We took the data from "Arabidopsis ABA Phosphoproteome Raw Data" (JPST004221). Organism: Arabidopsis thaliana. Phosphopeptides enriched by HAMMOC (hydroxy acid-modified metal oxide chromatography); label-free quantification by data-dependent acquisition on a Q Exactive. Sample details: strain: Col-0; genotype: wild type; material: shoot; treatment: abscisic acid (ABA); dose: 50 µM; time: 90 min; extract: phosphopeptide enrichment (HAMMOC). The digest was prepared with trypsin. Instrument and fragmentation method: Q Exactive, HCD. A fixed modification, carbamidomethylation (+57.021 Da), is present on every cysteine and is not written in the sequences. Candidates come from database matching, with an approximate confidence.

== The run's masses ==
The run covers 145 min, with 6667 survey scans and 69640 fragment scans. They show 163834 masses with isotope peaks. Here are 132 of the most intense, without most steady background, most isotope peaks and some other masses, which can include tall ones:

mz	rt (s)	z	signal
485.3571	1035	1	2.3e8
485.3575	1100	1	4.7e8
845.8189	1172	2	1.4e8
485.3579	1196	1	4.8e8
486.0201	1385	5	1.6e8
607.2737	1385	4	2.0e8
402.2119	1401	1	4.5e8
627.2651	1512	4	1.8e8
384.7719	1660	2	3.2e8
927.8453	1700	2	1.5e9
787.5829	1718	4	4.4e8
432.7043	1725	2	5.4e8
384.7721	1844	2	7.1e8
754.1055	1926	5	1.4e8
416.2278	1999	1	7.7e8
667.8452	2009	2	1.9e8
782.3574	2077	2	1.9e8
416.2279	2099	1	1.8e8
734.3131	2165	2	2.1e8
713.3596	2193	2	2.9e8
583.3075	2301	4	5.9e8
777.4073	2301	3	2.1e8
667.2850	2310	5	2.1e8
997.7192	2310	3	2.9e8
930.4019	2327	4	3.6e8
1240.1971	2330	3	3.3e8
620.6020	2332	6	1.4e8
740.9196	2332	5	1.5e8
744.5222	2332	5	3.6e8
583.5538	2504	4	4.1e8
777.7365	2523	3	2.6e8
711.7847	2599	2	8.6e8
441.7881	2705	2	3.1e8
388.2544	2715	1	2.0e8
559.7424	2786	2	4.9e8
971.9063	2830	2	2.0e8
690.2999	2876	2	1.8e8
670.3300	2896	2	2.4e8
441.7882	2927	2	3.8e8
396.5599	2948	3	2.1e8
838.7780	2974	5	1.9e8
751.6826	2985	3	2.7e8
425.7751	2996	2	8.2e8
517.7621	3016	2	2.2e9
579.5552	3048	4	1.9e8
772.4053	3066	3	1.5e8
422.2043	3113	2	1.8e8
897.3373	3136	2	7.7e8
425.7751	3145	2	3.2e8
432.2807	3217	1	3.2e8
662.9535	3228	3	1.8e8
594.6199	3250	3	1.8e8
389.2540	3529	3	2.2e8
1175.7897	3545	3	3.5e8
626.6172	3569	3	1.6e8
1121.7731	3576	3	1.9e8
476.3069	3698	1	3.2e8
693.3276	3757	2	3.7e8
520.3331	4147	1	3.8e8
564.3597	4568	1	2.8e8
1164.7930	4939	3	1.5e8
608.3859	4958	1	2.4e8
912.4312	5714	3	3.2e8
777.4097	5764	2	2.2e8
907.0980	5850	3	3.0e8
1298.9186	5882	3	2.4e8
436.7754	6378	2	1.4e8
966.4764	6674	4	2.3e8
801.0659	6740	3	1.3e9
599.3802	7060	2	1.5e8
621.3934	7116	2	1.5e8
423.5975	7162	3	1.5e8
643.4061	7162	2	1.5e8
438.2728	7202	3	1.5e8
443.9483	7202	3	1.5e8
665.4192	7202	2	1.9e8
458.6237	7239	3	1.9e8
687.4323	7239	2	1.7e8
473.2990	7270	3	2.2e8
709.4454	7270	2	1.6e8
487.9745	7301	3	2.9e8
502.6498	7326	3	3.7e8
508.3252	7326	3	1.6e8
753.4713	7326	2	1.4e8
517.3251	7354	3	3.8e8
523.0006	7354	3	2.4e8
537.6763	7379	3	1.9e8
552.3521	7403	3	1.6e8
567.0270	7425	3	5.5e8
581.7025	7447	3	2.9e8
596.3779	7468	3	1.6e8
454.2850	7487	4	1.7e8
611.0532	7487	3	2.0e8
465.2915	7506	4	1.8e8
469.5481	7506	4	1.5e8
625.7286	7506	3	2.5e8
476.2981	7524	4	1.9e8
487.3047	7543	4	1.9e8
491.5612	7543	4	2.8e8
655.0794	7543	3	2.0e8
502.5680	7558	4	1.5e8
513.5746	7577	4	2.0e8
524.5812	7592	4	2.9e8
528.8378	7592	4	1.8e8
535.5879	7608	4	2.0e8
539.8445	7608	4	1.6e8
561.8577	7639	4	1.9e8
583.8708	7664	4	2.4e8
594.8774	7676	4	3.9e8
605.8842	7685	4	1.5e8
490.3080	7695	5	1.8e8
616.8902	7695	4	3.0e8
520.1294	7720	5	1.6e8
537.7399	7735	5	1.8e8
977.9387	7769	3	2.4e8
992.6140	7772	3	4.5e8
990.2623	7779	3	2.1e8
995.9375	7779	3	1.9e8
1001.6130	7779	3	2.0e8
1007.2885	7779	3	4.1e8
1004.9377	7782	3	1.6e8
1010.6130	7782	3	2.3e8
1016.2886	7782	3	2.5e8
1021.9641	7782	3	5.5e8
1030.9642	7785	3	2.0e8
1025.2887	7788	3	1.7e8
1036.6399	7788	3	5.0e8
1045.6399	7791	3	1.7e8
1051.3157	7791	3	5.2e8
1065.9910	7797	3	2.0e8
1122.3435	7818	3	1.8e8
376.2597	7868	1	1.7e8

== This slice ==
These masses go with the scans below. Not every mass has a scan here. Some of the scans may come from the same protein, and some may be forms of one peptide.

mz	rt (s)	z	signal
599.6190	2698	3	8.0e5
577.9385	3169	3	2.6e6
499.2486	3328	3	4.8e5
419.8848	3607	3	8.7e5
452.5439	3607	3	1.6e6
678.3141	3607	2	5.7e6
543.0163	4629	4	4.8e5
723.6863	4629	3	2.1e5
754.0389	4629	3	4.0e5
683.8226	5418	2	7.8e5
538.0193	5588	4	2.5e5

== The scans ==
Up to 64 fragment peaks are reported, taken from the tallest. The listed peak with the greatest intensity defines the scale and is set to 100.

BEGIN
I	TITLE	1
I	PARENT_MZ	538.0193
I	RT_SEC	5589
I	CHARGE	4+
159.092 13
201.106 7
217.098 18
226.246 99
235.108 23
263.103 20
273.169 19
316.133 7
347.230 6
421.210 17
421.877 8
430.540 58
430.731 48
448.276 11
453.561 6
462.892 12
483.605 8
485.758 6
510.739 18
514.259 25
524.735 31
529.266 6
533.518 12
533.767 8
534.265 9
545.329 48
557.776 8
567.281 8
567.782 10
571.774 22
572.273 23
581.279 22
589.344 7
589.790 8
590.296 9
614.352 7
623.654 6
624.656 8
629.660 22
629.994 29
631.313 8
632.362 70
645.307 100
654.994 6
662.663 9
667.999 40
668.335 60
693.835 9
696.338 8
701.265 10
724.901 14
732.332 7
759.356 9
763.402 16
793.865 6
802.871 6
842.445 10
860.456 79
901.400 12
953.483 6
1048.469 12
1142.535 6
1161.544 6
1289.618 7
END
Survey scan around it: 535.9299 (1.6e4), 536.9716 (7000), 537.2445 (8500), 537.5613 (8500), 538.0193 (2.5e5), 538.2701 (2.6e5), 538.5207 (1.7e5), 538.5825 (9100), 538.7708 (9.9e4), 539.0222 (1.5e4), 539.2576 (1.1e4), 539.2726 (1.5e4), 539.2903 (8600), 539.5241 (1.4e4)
Interpretation: FDWDHPLHLQPMSPTTVK
Certainty: 99%
Alternatives: nothing close
Source protein: UDP-glucose 6-dehydrogenase 2 (UGD2, Q9LIA8) (or a close relative)
Annotated peaks: [(347.23, "y3 +TVK"), (448.28, "y4 +T"), (545.33, "y5 +P"), (273.17, "y5^2+"), (632.36, "y6 +S"), (763.40, "y7 +M"), (860.46, "y8 +P"), (430.73, "y8^2+"), (724.90, "y13^2+"), (483.61, "y13^3+"), (629.66, "y16^3+ +WDH"), (668.00, "y17^3+ +D"), (263.10, "b2 +FD"), (701.27, "b5 +WDH"), (1048.47, "b8 +PLH"), (524.74, "b8^2+"), (1161.54, "b9 +L"), (581.28, "b9^2+"), (1289.62, "b10 +Q"), (645.31, "b10^2+"), (430.54, "b10^3+"), (693.84, "b11^2+ +P"), (462.89, "b11^3+"), (759.36, "b12^2+ +M"), (802.87, "b13^2+ +S"), (614.35, "y6-18"), (842.45, "y8-18"), (485.76, "y9-18^2+"), (572.27, "b9-18^2+"), (793.87, "b13-18^2+"), (235.11, "a2"), (533.52, "parent-18^4+"), (533.77, "parent-17^4+"), (316.13, "PMS internal"), (589.34, "PLHLQ internal"), (159.09, "immonium W"), (629.99, "y16^3+ M+1"), (668.34, "y17^3+ M+1")]

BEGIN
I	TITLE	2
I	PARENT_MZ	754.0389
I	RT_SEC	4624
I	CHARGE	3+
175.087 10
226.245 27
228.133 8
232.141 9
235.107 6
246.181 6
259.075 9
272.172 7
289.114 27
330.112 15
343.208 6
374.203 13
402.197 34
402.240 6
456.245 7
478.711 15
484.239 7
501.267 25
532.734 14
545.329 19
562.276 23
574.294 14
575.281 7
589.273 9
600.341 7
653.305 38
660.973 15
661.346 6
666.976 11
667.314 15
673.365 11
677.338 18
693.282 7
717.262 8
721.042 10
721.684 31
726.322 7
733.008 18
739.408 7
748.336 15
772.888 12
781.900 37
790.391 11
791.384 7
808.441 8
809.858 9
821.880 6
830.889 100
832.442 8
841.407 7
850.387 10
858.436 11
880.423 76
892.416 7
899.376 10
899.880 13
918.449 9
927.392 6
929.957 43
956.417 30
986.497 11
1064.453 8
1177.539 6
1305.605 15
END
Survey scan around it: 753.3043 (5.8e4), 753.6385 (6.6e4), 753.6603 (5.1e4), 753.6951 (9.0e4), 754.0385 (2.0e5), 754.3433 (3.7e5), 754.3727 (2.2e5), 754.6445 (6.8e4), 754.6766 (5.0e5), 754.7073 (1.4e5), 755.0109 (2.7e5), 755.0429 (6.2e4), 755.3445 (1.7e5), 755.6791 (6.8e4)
Interpretation: SSNLVVPLTDSHS(ph)AVVSSQPR
Certainty: 55%
Alternatives: SSNLVVPLTDS(ph)HSAVVSSQPR [25%]; SSNLVVPLT(ph)DSHSAVVSSQPR [10%]
The peaks do not settle the modification site.
Source protein: IRK-interacting protein (IRKI, Q9LXU9)
Annotated peaks for the leading candidate: [(272.17, "y2 +PR"), (574.29, "y5 +SSQ"), (673.37, "y6 +V"), (830.89, "y15^2+"), (880.42, "y16^2+ +V"), (929.96, "y17^2+ +V"), (986.50, "y18^2+ +L"), (289.11, "b3 +SSN"), (402.20, "b4 +L"), (501.27, "b5 +V"), (600.34, "b6 +V"), (781.90, "y15-98^2+"), (821.88, "y15-18^2+"), (484.24, "b5-17"), (374.20, "a4"), (228.13, "NL internal")]

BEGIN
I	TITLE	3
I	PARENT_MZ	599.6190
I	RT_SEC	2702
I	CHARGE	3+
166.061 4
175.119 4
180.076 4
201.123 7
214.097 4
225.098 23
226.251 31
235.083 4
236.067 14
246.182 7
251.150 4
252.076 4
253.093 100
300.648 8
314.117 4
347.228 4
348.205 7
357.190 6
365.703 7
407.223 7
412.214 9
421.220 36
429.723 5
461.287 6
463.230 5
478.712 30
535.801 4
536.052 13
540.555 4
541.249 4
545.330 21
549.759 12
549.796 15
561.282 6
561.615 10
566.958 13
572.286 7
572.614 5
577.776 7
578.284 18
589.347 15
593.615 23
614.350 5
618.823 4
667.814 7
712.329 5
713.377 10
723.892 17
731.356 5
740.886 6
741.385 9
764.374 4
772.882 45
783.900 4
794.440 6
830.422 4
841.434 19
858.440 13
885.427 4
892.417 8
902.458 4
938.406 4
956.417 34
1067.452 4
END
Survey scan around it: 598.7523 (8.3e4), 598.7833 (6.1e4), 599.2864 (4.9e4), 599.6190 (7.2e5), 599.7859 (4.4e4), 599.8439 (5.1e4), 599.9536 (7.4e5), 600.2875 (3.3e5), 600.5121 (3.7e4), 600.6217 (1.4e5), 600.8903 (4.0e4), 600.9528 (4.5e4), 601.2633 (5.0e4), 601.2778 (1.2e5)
Interpretation: DHPLHLQPM(ox)S(ph)PTTVK
Certainty: 99%
Alternatives: nothing close
Source protein: UDP-glucose 6-dehydrogenase 2 (UGD2, Q9LIA8) (or a close relative)
Annotated peaks: [(246.18, "y2 +VK"), (347.23, "y3 +T"), (545.33, "y5 +PT"), (712.33, "y6 +S(ph)"), (956.42, "y8 +PM(ox)"), (478.71, "y8^2+"), (667.81, "y11^2+ +HLQ"), (772.88, "y13^2+ +PL"), (253.09, "b2 +DH"), (463.23, "b4 +PL"), (300.65, "b5^2+ +H"), (713.38, "b6 +L"), (357.19, "b6^2+"), (841.43, "b7 +Q"), (421.22, "b7^2+"), (614.35, "y6-98"), (858.44, "y8-98"), (892.42, "y8-64"), (938.41, "y8-18"), (429.72, "y8-98^2+"), (1067.45, "y9-17"), (618.82, "y11-98^2+"), (723.89, "y13-98^2+"), (740.89, "y13-64^2+"), (764.37, "y13-17^2+"), (235.08, "b2-18"), (412.21, "b7-18^2+"), (577.78, "b10-98^2+"), (225.10, "a2"), (566.96, "parent-98^3+"), (578.28, "parent-64^3+"), (593.62, "parent-18^3+"), (201.12, "TV internal"), (251.15, "LH internal"), (348.21, "HPL internal"), (461.29, "PLHL internal"), (589.35, "PLHLQ internal"), (741.39, "y13-64^2+ M+1")]

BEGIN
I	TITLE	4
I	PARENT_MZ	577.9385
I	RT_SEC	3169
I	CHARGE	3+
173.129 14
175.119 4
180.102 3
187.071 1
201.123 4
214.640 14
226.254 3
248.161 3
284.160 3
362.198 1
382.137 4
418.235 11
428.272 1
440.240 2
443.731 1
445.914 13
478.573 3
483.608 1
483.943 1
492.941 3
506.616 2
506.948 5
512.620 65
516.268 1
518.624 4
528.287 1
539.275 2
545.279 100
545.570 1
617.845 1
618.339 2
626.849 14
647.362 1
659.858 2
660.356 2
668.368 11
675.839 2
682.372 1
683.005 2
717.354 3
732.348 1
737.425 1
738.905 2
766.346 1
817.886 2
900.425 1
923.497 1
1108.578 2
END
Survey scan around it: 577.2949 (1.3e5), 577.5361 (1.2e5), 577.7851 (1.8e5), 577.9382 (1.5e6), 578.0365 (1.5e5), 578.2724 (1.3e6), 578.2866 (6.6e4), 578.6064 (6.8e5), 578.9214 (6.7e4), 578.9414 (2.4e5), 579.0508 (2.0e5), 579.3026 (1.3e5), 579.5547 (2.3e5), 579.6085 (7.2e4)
Interpretation: SIT(ph)PIRYPS(ph)EPRR
Certainty: 99%
Alternatives: nothing close
Source protein: Protein ABIL2 (ABIL2, Q9M3A3)
Annotated peaks: [(175.12, "y1 +R"), (428.27, "y3 +PR"), (214.64, "y3^2+"), (675.84, "y10^2+"), (766.35, "y11^2+ +T(ph)"), (201.12, "b2 +SI"), (382.14, "b3 +T(ph)"), (362.20, "y6-98^2+"), (443.73, "y7-98^2+"), (626.85, "y10-98^2+"), (717.35, "y11-98^2+"), (284.16, "b3-98"), (173.13, "a2"), (545.28, "parent-98^3+")]

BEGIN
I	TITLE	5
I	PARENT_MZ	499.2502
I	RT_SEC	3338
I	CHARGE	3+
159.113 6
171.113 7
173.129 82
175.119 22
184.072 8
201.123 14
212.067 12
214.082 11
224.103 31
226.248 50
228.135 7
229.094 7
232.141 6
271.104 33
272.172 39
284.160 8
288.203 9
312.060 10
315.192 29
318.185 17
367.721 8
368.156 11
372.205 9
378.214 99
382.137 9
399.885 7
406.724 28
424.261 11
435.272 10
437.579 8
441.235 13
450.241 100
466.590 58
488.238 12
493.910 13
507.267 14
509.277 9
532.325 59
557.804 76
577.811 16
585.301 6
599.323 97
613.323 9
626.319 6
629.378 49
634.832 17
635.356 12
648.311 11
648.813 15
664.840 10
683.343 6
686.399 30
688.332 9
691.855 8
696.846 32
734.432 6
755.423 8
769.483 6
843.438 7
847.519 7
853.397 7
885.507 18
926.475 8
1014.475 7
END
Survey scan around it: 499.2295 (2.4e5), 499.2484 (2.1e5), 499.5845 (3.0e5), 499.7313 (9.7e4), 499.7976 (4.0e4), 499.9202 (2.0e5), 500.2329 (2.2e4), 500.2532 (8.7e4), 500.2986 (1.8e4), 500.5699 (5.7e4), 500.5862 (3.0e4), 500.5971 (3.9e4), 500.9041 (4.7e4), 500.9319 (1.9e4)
Compared with scan 4, the neutral mass is about 236.06 Da lighter. Shared peaks include scan 4's b2, b3 and y1. Moved by the same mass, divided by the ion's charge: that scan's y10^2+ to 557.80 (y9^2+ here), y11^2+ to 648.31 (y10^2+ here).
Interpretation: SIT(ph)PIRYPSEPR
Certainty: 99%
Alternatives: nothing close
Source protein: Protein ABIL2 (ABIL2, Q9M3A3)
Annotated peaks: [(175.12, "y1 +R"), (272.17, "y2 +P"), (585.30, "y5 +PSE"), (509.28, "y8^2+ +IRY"), (557.80, "y9^2+ +P"), (372.21, "y9^3+"), (648.31, "y10^2+ +T(ph)"), (201.12, "b2 +SI"), (382.14, "b3 +T(ph)"), (599.32, "y10-98^2+"), (284.16, "b3-98"), (173.13, "a2"), (466.59, "parent-98^3+"), (648.81, "y10^2+ M+1")]

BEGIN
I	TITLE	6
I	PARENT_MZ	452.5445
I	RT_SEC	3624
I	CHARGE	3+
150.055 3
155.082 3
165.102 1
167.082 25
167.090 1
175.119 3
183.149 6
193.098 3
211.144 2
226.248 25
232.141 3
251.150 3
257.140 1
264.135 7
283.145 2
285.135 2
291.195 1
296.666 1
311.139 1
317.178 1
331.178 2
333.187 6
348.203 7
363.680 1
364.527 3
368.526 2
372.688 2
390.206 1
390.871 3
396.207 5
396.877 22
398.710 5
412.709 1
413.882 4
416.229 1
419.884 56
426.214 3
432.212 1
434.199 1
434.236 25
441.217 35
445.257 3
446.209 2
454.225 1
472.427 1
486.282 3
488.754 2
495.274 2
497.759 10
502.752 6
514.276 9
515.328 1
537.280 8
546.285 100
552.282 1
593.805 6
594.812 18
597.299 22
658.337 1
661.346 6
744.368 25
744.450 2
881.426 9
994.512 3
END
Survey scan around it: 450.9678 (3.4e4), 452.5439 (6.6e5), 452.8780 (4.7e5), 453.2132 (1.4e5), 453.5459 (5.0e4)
Interpretation: S(ph)PPLHFYTTGR
Certainty: 99%
Alternatives: nothing close
Source protein: IRK-interacting protein (IRKI, Q9LXU9)
Annotated peaks: [(175.12, "y1 +R"), (232.14, "y2 +G"), (333.19, "y3 +T"), (434.24, "y4 +T"), (597.30, "y5 +Y"), (744.37, "y6 +F"), (372.69, "y6^2+"), (881.43, "y7 +H"), (441.22, "y7^2+"), (994.51, "y8 +L"), (497.76, "y8^2+"), (546.29, "y9^2+ +P"), (364.53, "y9^3+"), (594.81, "y10^2+ +P"), (396.88, "y10^3+"), (416.23, "y4-18"), (363.68, "y6-18^2+"), (432.21, "y7-18^2+"), (488.75, "y8-18^2+"), (537.28, "y9-18^2+"), (167.08, "b2-98"), (264.14, "b3-98"), (514.28, "b5-98"), (661.35, "b6-98"), (331.18, "b6-98^2+"), (412.71, "b7-98^2+"), (419.88, "parent-98^3+"), (183.15, "PL-28 internal"), (211.14, "PL internal"), (251.15, "LH internal"), (257.14, "HF-28 internal"), (283.15, "FY-28 internal"), (285.14, "HF internal"), (311.14, "FY internal"), (348.20, "PLH internal"), (445.26, "PPLH internal"), (495.27, "PLHF internal"), (658.34, "PLHFY internal")]

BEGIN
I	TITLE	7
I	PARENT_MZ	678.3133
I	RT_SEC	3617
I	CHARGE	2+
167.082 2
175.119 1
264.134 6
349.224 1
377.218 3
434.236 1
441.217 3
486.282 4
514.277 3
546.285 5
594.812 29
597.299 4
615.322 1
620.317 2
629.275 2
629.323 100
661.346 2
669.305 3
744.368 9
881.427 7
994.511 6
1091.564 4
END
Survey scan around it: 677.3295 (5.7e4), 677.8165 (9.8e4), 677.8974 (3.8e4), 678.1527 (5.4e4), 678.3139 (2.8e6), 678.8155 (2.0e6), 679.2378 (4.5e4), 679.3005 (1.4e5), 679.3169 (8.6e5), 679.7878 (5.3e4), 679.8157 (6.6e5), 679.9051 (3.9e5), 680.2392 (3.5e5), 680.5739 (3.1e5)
The same neutral mass as scan 6, in a different charge state and at about the same time. The peaks in common include scan 6's y4, y5, y6, y7, y7^2+, y8, y9^2+ and y10^2+.
Interpretation: S(ph)PPLHFYTTGR
Certainty: 99%
Alternatives: nothing close
Source protein: IRK-interacting protein (IRKI, Q9LXU9)
Annotated peaks: [(175.12, "y1 +R"), (434.24, "y4 +TTG"), (597.30, "y5 +Y"), (744.37, "y6 +F"), (881.43, "y7 +H"), (441.22, "y7^2+"), (994.51, "y8 +L"), (1091.56, "y9 +P"), (546.29, "y9^2+"), (594.81, "y10^2+ +P"), (167.08, "b2-98"), (264.13, "b3-98"), (377.22, "b4-98"), (514.28, "b5-98"), (661.35, "b6-98"), (629.32, "parent-98^2+"), (669.31, "parent-18^2+")]

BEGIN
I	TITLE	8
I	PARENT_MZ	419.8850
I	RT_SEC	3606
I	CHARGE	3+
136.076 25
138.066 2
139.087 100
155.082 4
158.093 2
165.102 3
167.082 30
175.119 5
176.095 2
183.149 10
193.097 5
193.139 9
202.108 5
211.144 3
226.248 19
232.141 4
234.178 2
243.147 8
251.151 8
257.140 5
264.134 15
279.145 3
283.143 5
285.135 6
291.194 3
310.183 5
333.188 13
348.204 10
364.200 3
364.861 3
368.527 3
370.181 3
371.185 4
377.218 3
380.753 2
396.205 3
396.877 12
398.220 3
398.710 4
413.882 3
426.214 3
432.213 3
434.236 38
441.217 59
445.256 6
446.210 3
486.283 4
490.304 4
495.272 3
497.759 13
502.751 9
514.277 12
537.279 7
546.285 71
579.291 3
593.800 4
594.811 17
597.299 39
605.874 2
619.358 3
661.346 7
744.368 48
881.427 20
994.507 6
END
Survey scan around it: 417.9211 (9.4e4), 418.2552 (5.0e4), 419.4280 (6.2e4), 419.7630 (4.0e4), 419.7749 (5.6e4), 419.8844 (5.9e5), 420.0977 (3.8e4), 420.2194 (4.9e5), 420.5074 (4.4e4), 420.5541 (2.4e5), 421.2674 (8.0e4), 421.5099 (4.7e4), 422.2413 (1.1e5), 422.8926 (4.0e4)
Relative to scan 6, this peptide measures about 97.98 Da lighter. The peaks in common include scan 6's y6, y7, y7^2+, y8, y8^2+, y9^2+, y10^2+ and y10^3+.
Interpretation: S(-h2o)PPLHFYTTGR
Certainty: 90%
Alternatives: nothing close
Source protein: IRK-interacting protein (IRKI, Q9LXU9)
Annotated peaks: [(175.12, "y1 +R"), (232.14, "y2 +G"), (333.19, "y3 +T"), (434.24, "y4 +T"), (597.30, "y5 +Y"), (744.37, "y6 +F"), (881.43, "y7 +H"), (441.22, "y7^2+"), (994.51, "y8 +L"), (497.76, "y8^2+"), (546.29, "y9^2+ +P"), (594.81, "y10^2+ +P"), (396.88, "y10^3+"), (167.08, "b2 +S(-h2o)P"), (264.13, "b3 +P"), (377.22, "b4 +L"), (514.28, "b5 +H"), (661.35, "b6 +F"), (158.09, "y1-17"), (579.29, "y5-18"), (432.21, "y7-18^2+"), (537.28, "y9-18^2+"), (139.09, "a2"), (486.28, "a5"), (413.88, "parent-18^3+"), (183.15, "PL-28 internal"), (211.14, "PL internal"), (251.15, "LH internal"), (257.14, "HF-28 internal"), (285.14, "HF internal"), (348.20, "PLH internal"), (398.22, "LHF internal"), (445.26, "PPLH internal"), (495.27, "PLHF internal"), (136.08, "immonium Y")]

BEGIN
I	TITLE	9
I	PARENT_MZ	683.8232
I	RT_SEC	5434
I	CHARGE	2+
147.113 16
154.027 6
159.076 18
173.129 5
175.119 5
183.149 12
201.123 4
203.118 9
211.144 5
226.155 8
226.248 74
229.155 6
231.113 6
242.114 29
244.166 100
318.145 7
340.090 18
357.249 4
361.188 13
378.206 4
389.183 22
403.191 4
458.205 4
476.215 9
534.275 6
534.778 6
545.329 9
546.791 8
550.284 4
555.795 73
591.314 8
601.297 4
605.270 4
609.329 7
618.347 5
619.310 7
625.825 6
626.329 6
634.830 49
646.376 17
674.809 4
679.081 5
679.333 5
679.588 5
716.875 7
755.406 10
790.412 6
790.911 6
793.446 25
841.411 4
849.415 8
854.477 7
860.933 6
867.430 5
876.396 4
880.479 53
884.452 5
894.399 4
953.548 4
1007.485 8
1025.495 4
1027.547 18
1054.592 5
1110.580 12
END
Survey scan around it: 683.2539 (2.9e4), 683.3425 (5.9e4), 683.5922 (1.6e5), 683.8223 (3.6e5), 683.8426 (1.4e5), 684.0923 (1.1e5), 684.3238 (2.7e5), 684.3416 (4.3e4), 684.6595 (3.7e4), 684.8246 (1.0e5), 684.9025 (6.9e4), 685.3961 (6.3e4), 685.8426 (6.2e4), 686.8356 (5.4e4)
Interpretation: SAT(ph)FSFTSTIPK
Certainty: 90%
Alternatives: nothing close
Source protein: Protein ABIL2 (ABIL2, Q9M3A3)
Annotated peaks: [(147.11, "y1 +K"), (244.17, "y2 +P"), (357.25, "y3 +I"), (545.33, "y5 +ST"), (646.38, "y6 +T"), (793.45, "y7 +F"), (880.48, "y8 +S"), (1027.55, "y9 +F"), (159.08, "b2 +SA"), (340.09, "b3 +T(ph)"), (226.16, "y2-18"), (1110.58, "y10-98"), (555.80, "y10-98^2+"), (591.31, "y11-98^2+"), (242.11, "b3-98"), (389.18, "b4-98"), (476.22, "b5-98"), (1025.50, "b10-98"), (634.83, "parent-98^2+"), (674.81, "parent-18^2+"), (183.15, "IP-28 internal"), (211.14, "IP internal")]

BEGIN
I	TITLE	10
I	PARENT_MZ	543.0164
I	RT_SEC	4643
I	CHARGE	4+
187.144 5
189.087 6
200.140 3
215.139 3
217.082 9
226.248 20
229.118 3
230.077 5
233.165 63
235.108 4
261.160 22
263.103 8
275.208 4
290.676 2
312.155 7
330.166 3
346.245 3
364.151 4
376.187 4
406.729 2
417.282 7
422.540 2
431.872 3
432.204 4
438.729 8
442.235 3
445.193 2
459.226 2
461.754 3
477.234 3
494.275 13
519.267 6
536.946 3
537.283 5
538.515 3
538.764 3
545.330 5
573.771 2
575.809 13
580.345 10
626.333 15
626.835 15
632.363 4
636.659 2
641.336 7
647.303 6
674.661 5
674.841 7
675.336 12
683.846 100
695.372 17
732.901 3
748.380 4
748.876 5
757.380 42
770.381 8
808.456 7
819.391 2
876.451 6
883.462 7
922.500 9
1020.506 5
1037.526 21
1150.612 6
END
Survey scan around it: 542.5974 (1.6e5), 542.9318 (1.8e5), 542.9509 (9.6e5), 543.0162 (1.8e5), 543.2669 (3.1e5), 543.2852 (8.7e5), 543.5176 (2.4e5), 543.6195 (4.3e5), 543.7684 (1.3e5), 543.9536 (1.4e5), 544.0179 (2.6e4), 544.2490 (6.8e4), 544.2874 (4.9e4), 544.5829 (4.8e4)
Interpretation: FDW(kyn)DHPLHLQPM(ox)SPTTVK
Certainty: 35%
Alternatives: nothing close
Source protein: UDP-glucose 6-dehydrogenase 2 (UGD2, Q9LIA8) (or a close relative), if the peptide is right
Annotated peaks: [(545.33, "y5"), (632.36, "y6 +S"), (876.45, "y8 +PM(ox)"), (438.73, "y8^2+"), (732.90, "y13^2+"), (674.66, "y17^3+"), (263.10, "b2 +FD"), (647.30, "b10^2+"), (431.87, "b10^3+"), (406.73, "y8-64^2+"), (235.11, "a2"), (538.52, "parent-18^4+"), (538.76, "parent-17^4+"), (432.20, "b10^3+ M+1")]

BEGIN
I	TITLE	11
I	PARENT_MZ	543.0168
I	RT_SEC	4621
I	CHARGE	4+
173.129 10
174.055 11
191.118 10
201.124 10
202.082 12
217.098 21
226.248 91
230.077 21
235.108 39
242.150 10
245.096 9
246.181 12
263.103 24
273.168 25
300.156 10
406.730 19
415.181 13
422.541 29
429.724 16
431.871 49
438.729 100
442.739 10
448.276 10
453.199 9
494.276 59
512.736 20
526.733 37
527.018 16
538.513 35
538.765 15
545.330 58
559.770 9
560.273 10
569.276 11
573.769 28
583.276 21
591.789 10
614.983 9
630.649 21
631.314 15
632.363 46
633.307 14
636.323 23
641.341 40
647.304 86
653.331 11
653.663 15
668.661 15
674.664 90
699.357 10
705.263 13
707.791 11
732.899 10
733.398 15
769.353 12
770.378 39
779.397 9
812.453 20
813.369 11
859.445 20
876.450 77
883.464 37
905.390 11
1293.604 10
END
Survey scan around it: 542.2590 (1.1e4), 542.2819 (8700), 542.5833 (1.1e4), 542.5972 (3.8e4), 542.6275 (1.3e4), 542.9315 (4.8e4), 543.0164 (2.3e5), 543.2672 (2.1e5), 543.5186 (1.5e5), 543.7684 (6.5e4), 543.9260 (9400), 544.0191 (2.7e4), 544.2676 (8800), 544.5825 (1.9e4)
Against scan 1, the neutral mass is about 19.99 Da heavier. Recurring here: scan 1's b2, y4, y5, y5^2+ and y6. Moved by the same mass, divided by the ion's charge: that scan's b12^2+ to 769.35, y16^3+ to 636.32, y17^3+ to 674.66.
Interpretation: FDW(kyn)DHPLHLQPM(ox)SPTTVK
Certainty: 85%
Alternatives: nothing close
Source protein: UDP-glucose 6-dehydrogenase 2 (UGD2, Q9LIA8) (or a close relative)
Annotated peaks: [(246.18, "y2 +VK"), (448.28, "y4 +TT"), (545.33, "y5 +P"), (273.17, "y5^2+"), (632.36, "y6 +S"), (779.40, "y7 +M(ox)"), (876.45, "y8 +P"), (438.73, "y8^2+"), (732.90, "y13^2+"), (636.32, "y16^3+ +W(kyn)DH"), (674.66, "y17^3+ +D"), (263.10, "b2 +FD"), (705.26, "b5 +W(kyn)DH"), (526.73, "b8^2+ +PLH"), (583.28, "b9^2+ +L"), (1293.60, "b10 +Q"), (647.30, "b10^2+"), (431.87, "b10^3+"), (769.35, "b12^2+ +PM(ox)"), (812.45, "y8-64"), (406.73, "y8-64^2+"), (429.72, "y8-18^2+"), (235.11, "a2"), (527.02, "parent-64^4+"), (538.51, "parent-18^4+"), (538.77, "parent-17^4+"), (173.13, "TV-28 internal"), (201.12, "TV internal"), (242.15, "LQ internal"), (245.10, "PM(ox) internal"), (300.16, "PTT internal"), (733.40, "y13^2+ M+1")]

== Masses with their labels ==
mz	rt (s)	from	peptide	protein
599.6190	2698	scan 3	DHPLHLQPM(ox)S(ph)PTTVK	UGD2 (or a close relative)
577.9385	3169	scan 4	SIT(ph)PIRYPS(ph)EPRR	ABIL2
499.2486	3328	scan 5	SIT(ph)PIRYPSEPR	ABIL2
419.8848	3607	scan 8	S(-h2o)PPLHFYTTGR	IRKI
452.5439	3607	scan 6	S(ph)PPLHFYTTGR	IRKI
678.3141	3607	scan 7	S(ph)PPLHFYTTGR	IRKI
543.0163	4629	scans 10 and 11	FDW(kyn)DHPLHLQPM(ox)SPTTVK	UGD2 (or a close relative)
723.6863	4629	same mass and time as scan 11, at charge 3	FDW(kyn)DHPLHLQPM(ox)SPTTVK	UGD2 (or a close relative)
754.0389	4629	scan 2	SSNLVVPLTDSHS(ph)AVVSSQPR (site uncertain)	IRKI
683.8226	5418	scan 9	SAT(ph)FSFTSTIPK	ABIL2
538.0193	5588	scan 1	FDWDHPLHLQPMSPTTVK	UGD2 (or a close relative)

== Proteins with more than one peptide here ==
- Scans 1, 3 and 11: 2 peptides of UDP-glucose 6-dehydrogenase 2 (UGD2, Q9LIA8). These scans cover residues 381-398 of its 480 residues. Each could also come from a close relative. Scan 10 may belong here too.
- Scans 2, 6, 7 and 8: 2 peptides of IRK-interacting protein (IRKI, Q9LXU9). These scans cover residues 141-151 and 181-201 of its 562 residues.
- Scans 4, 5 and 9: 3 peptides of Protein ABIL2 (ABIL2, Q9M3A3). These scans cover residues 199-210 and 250-262 of its 312 residues.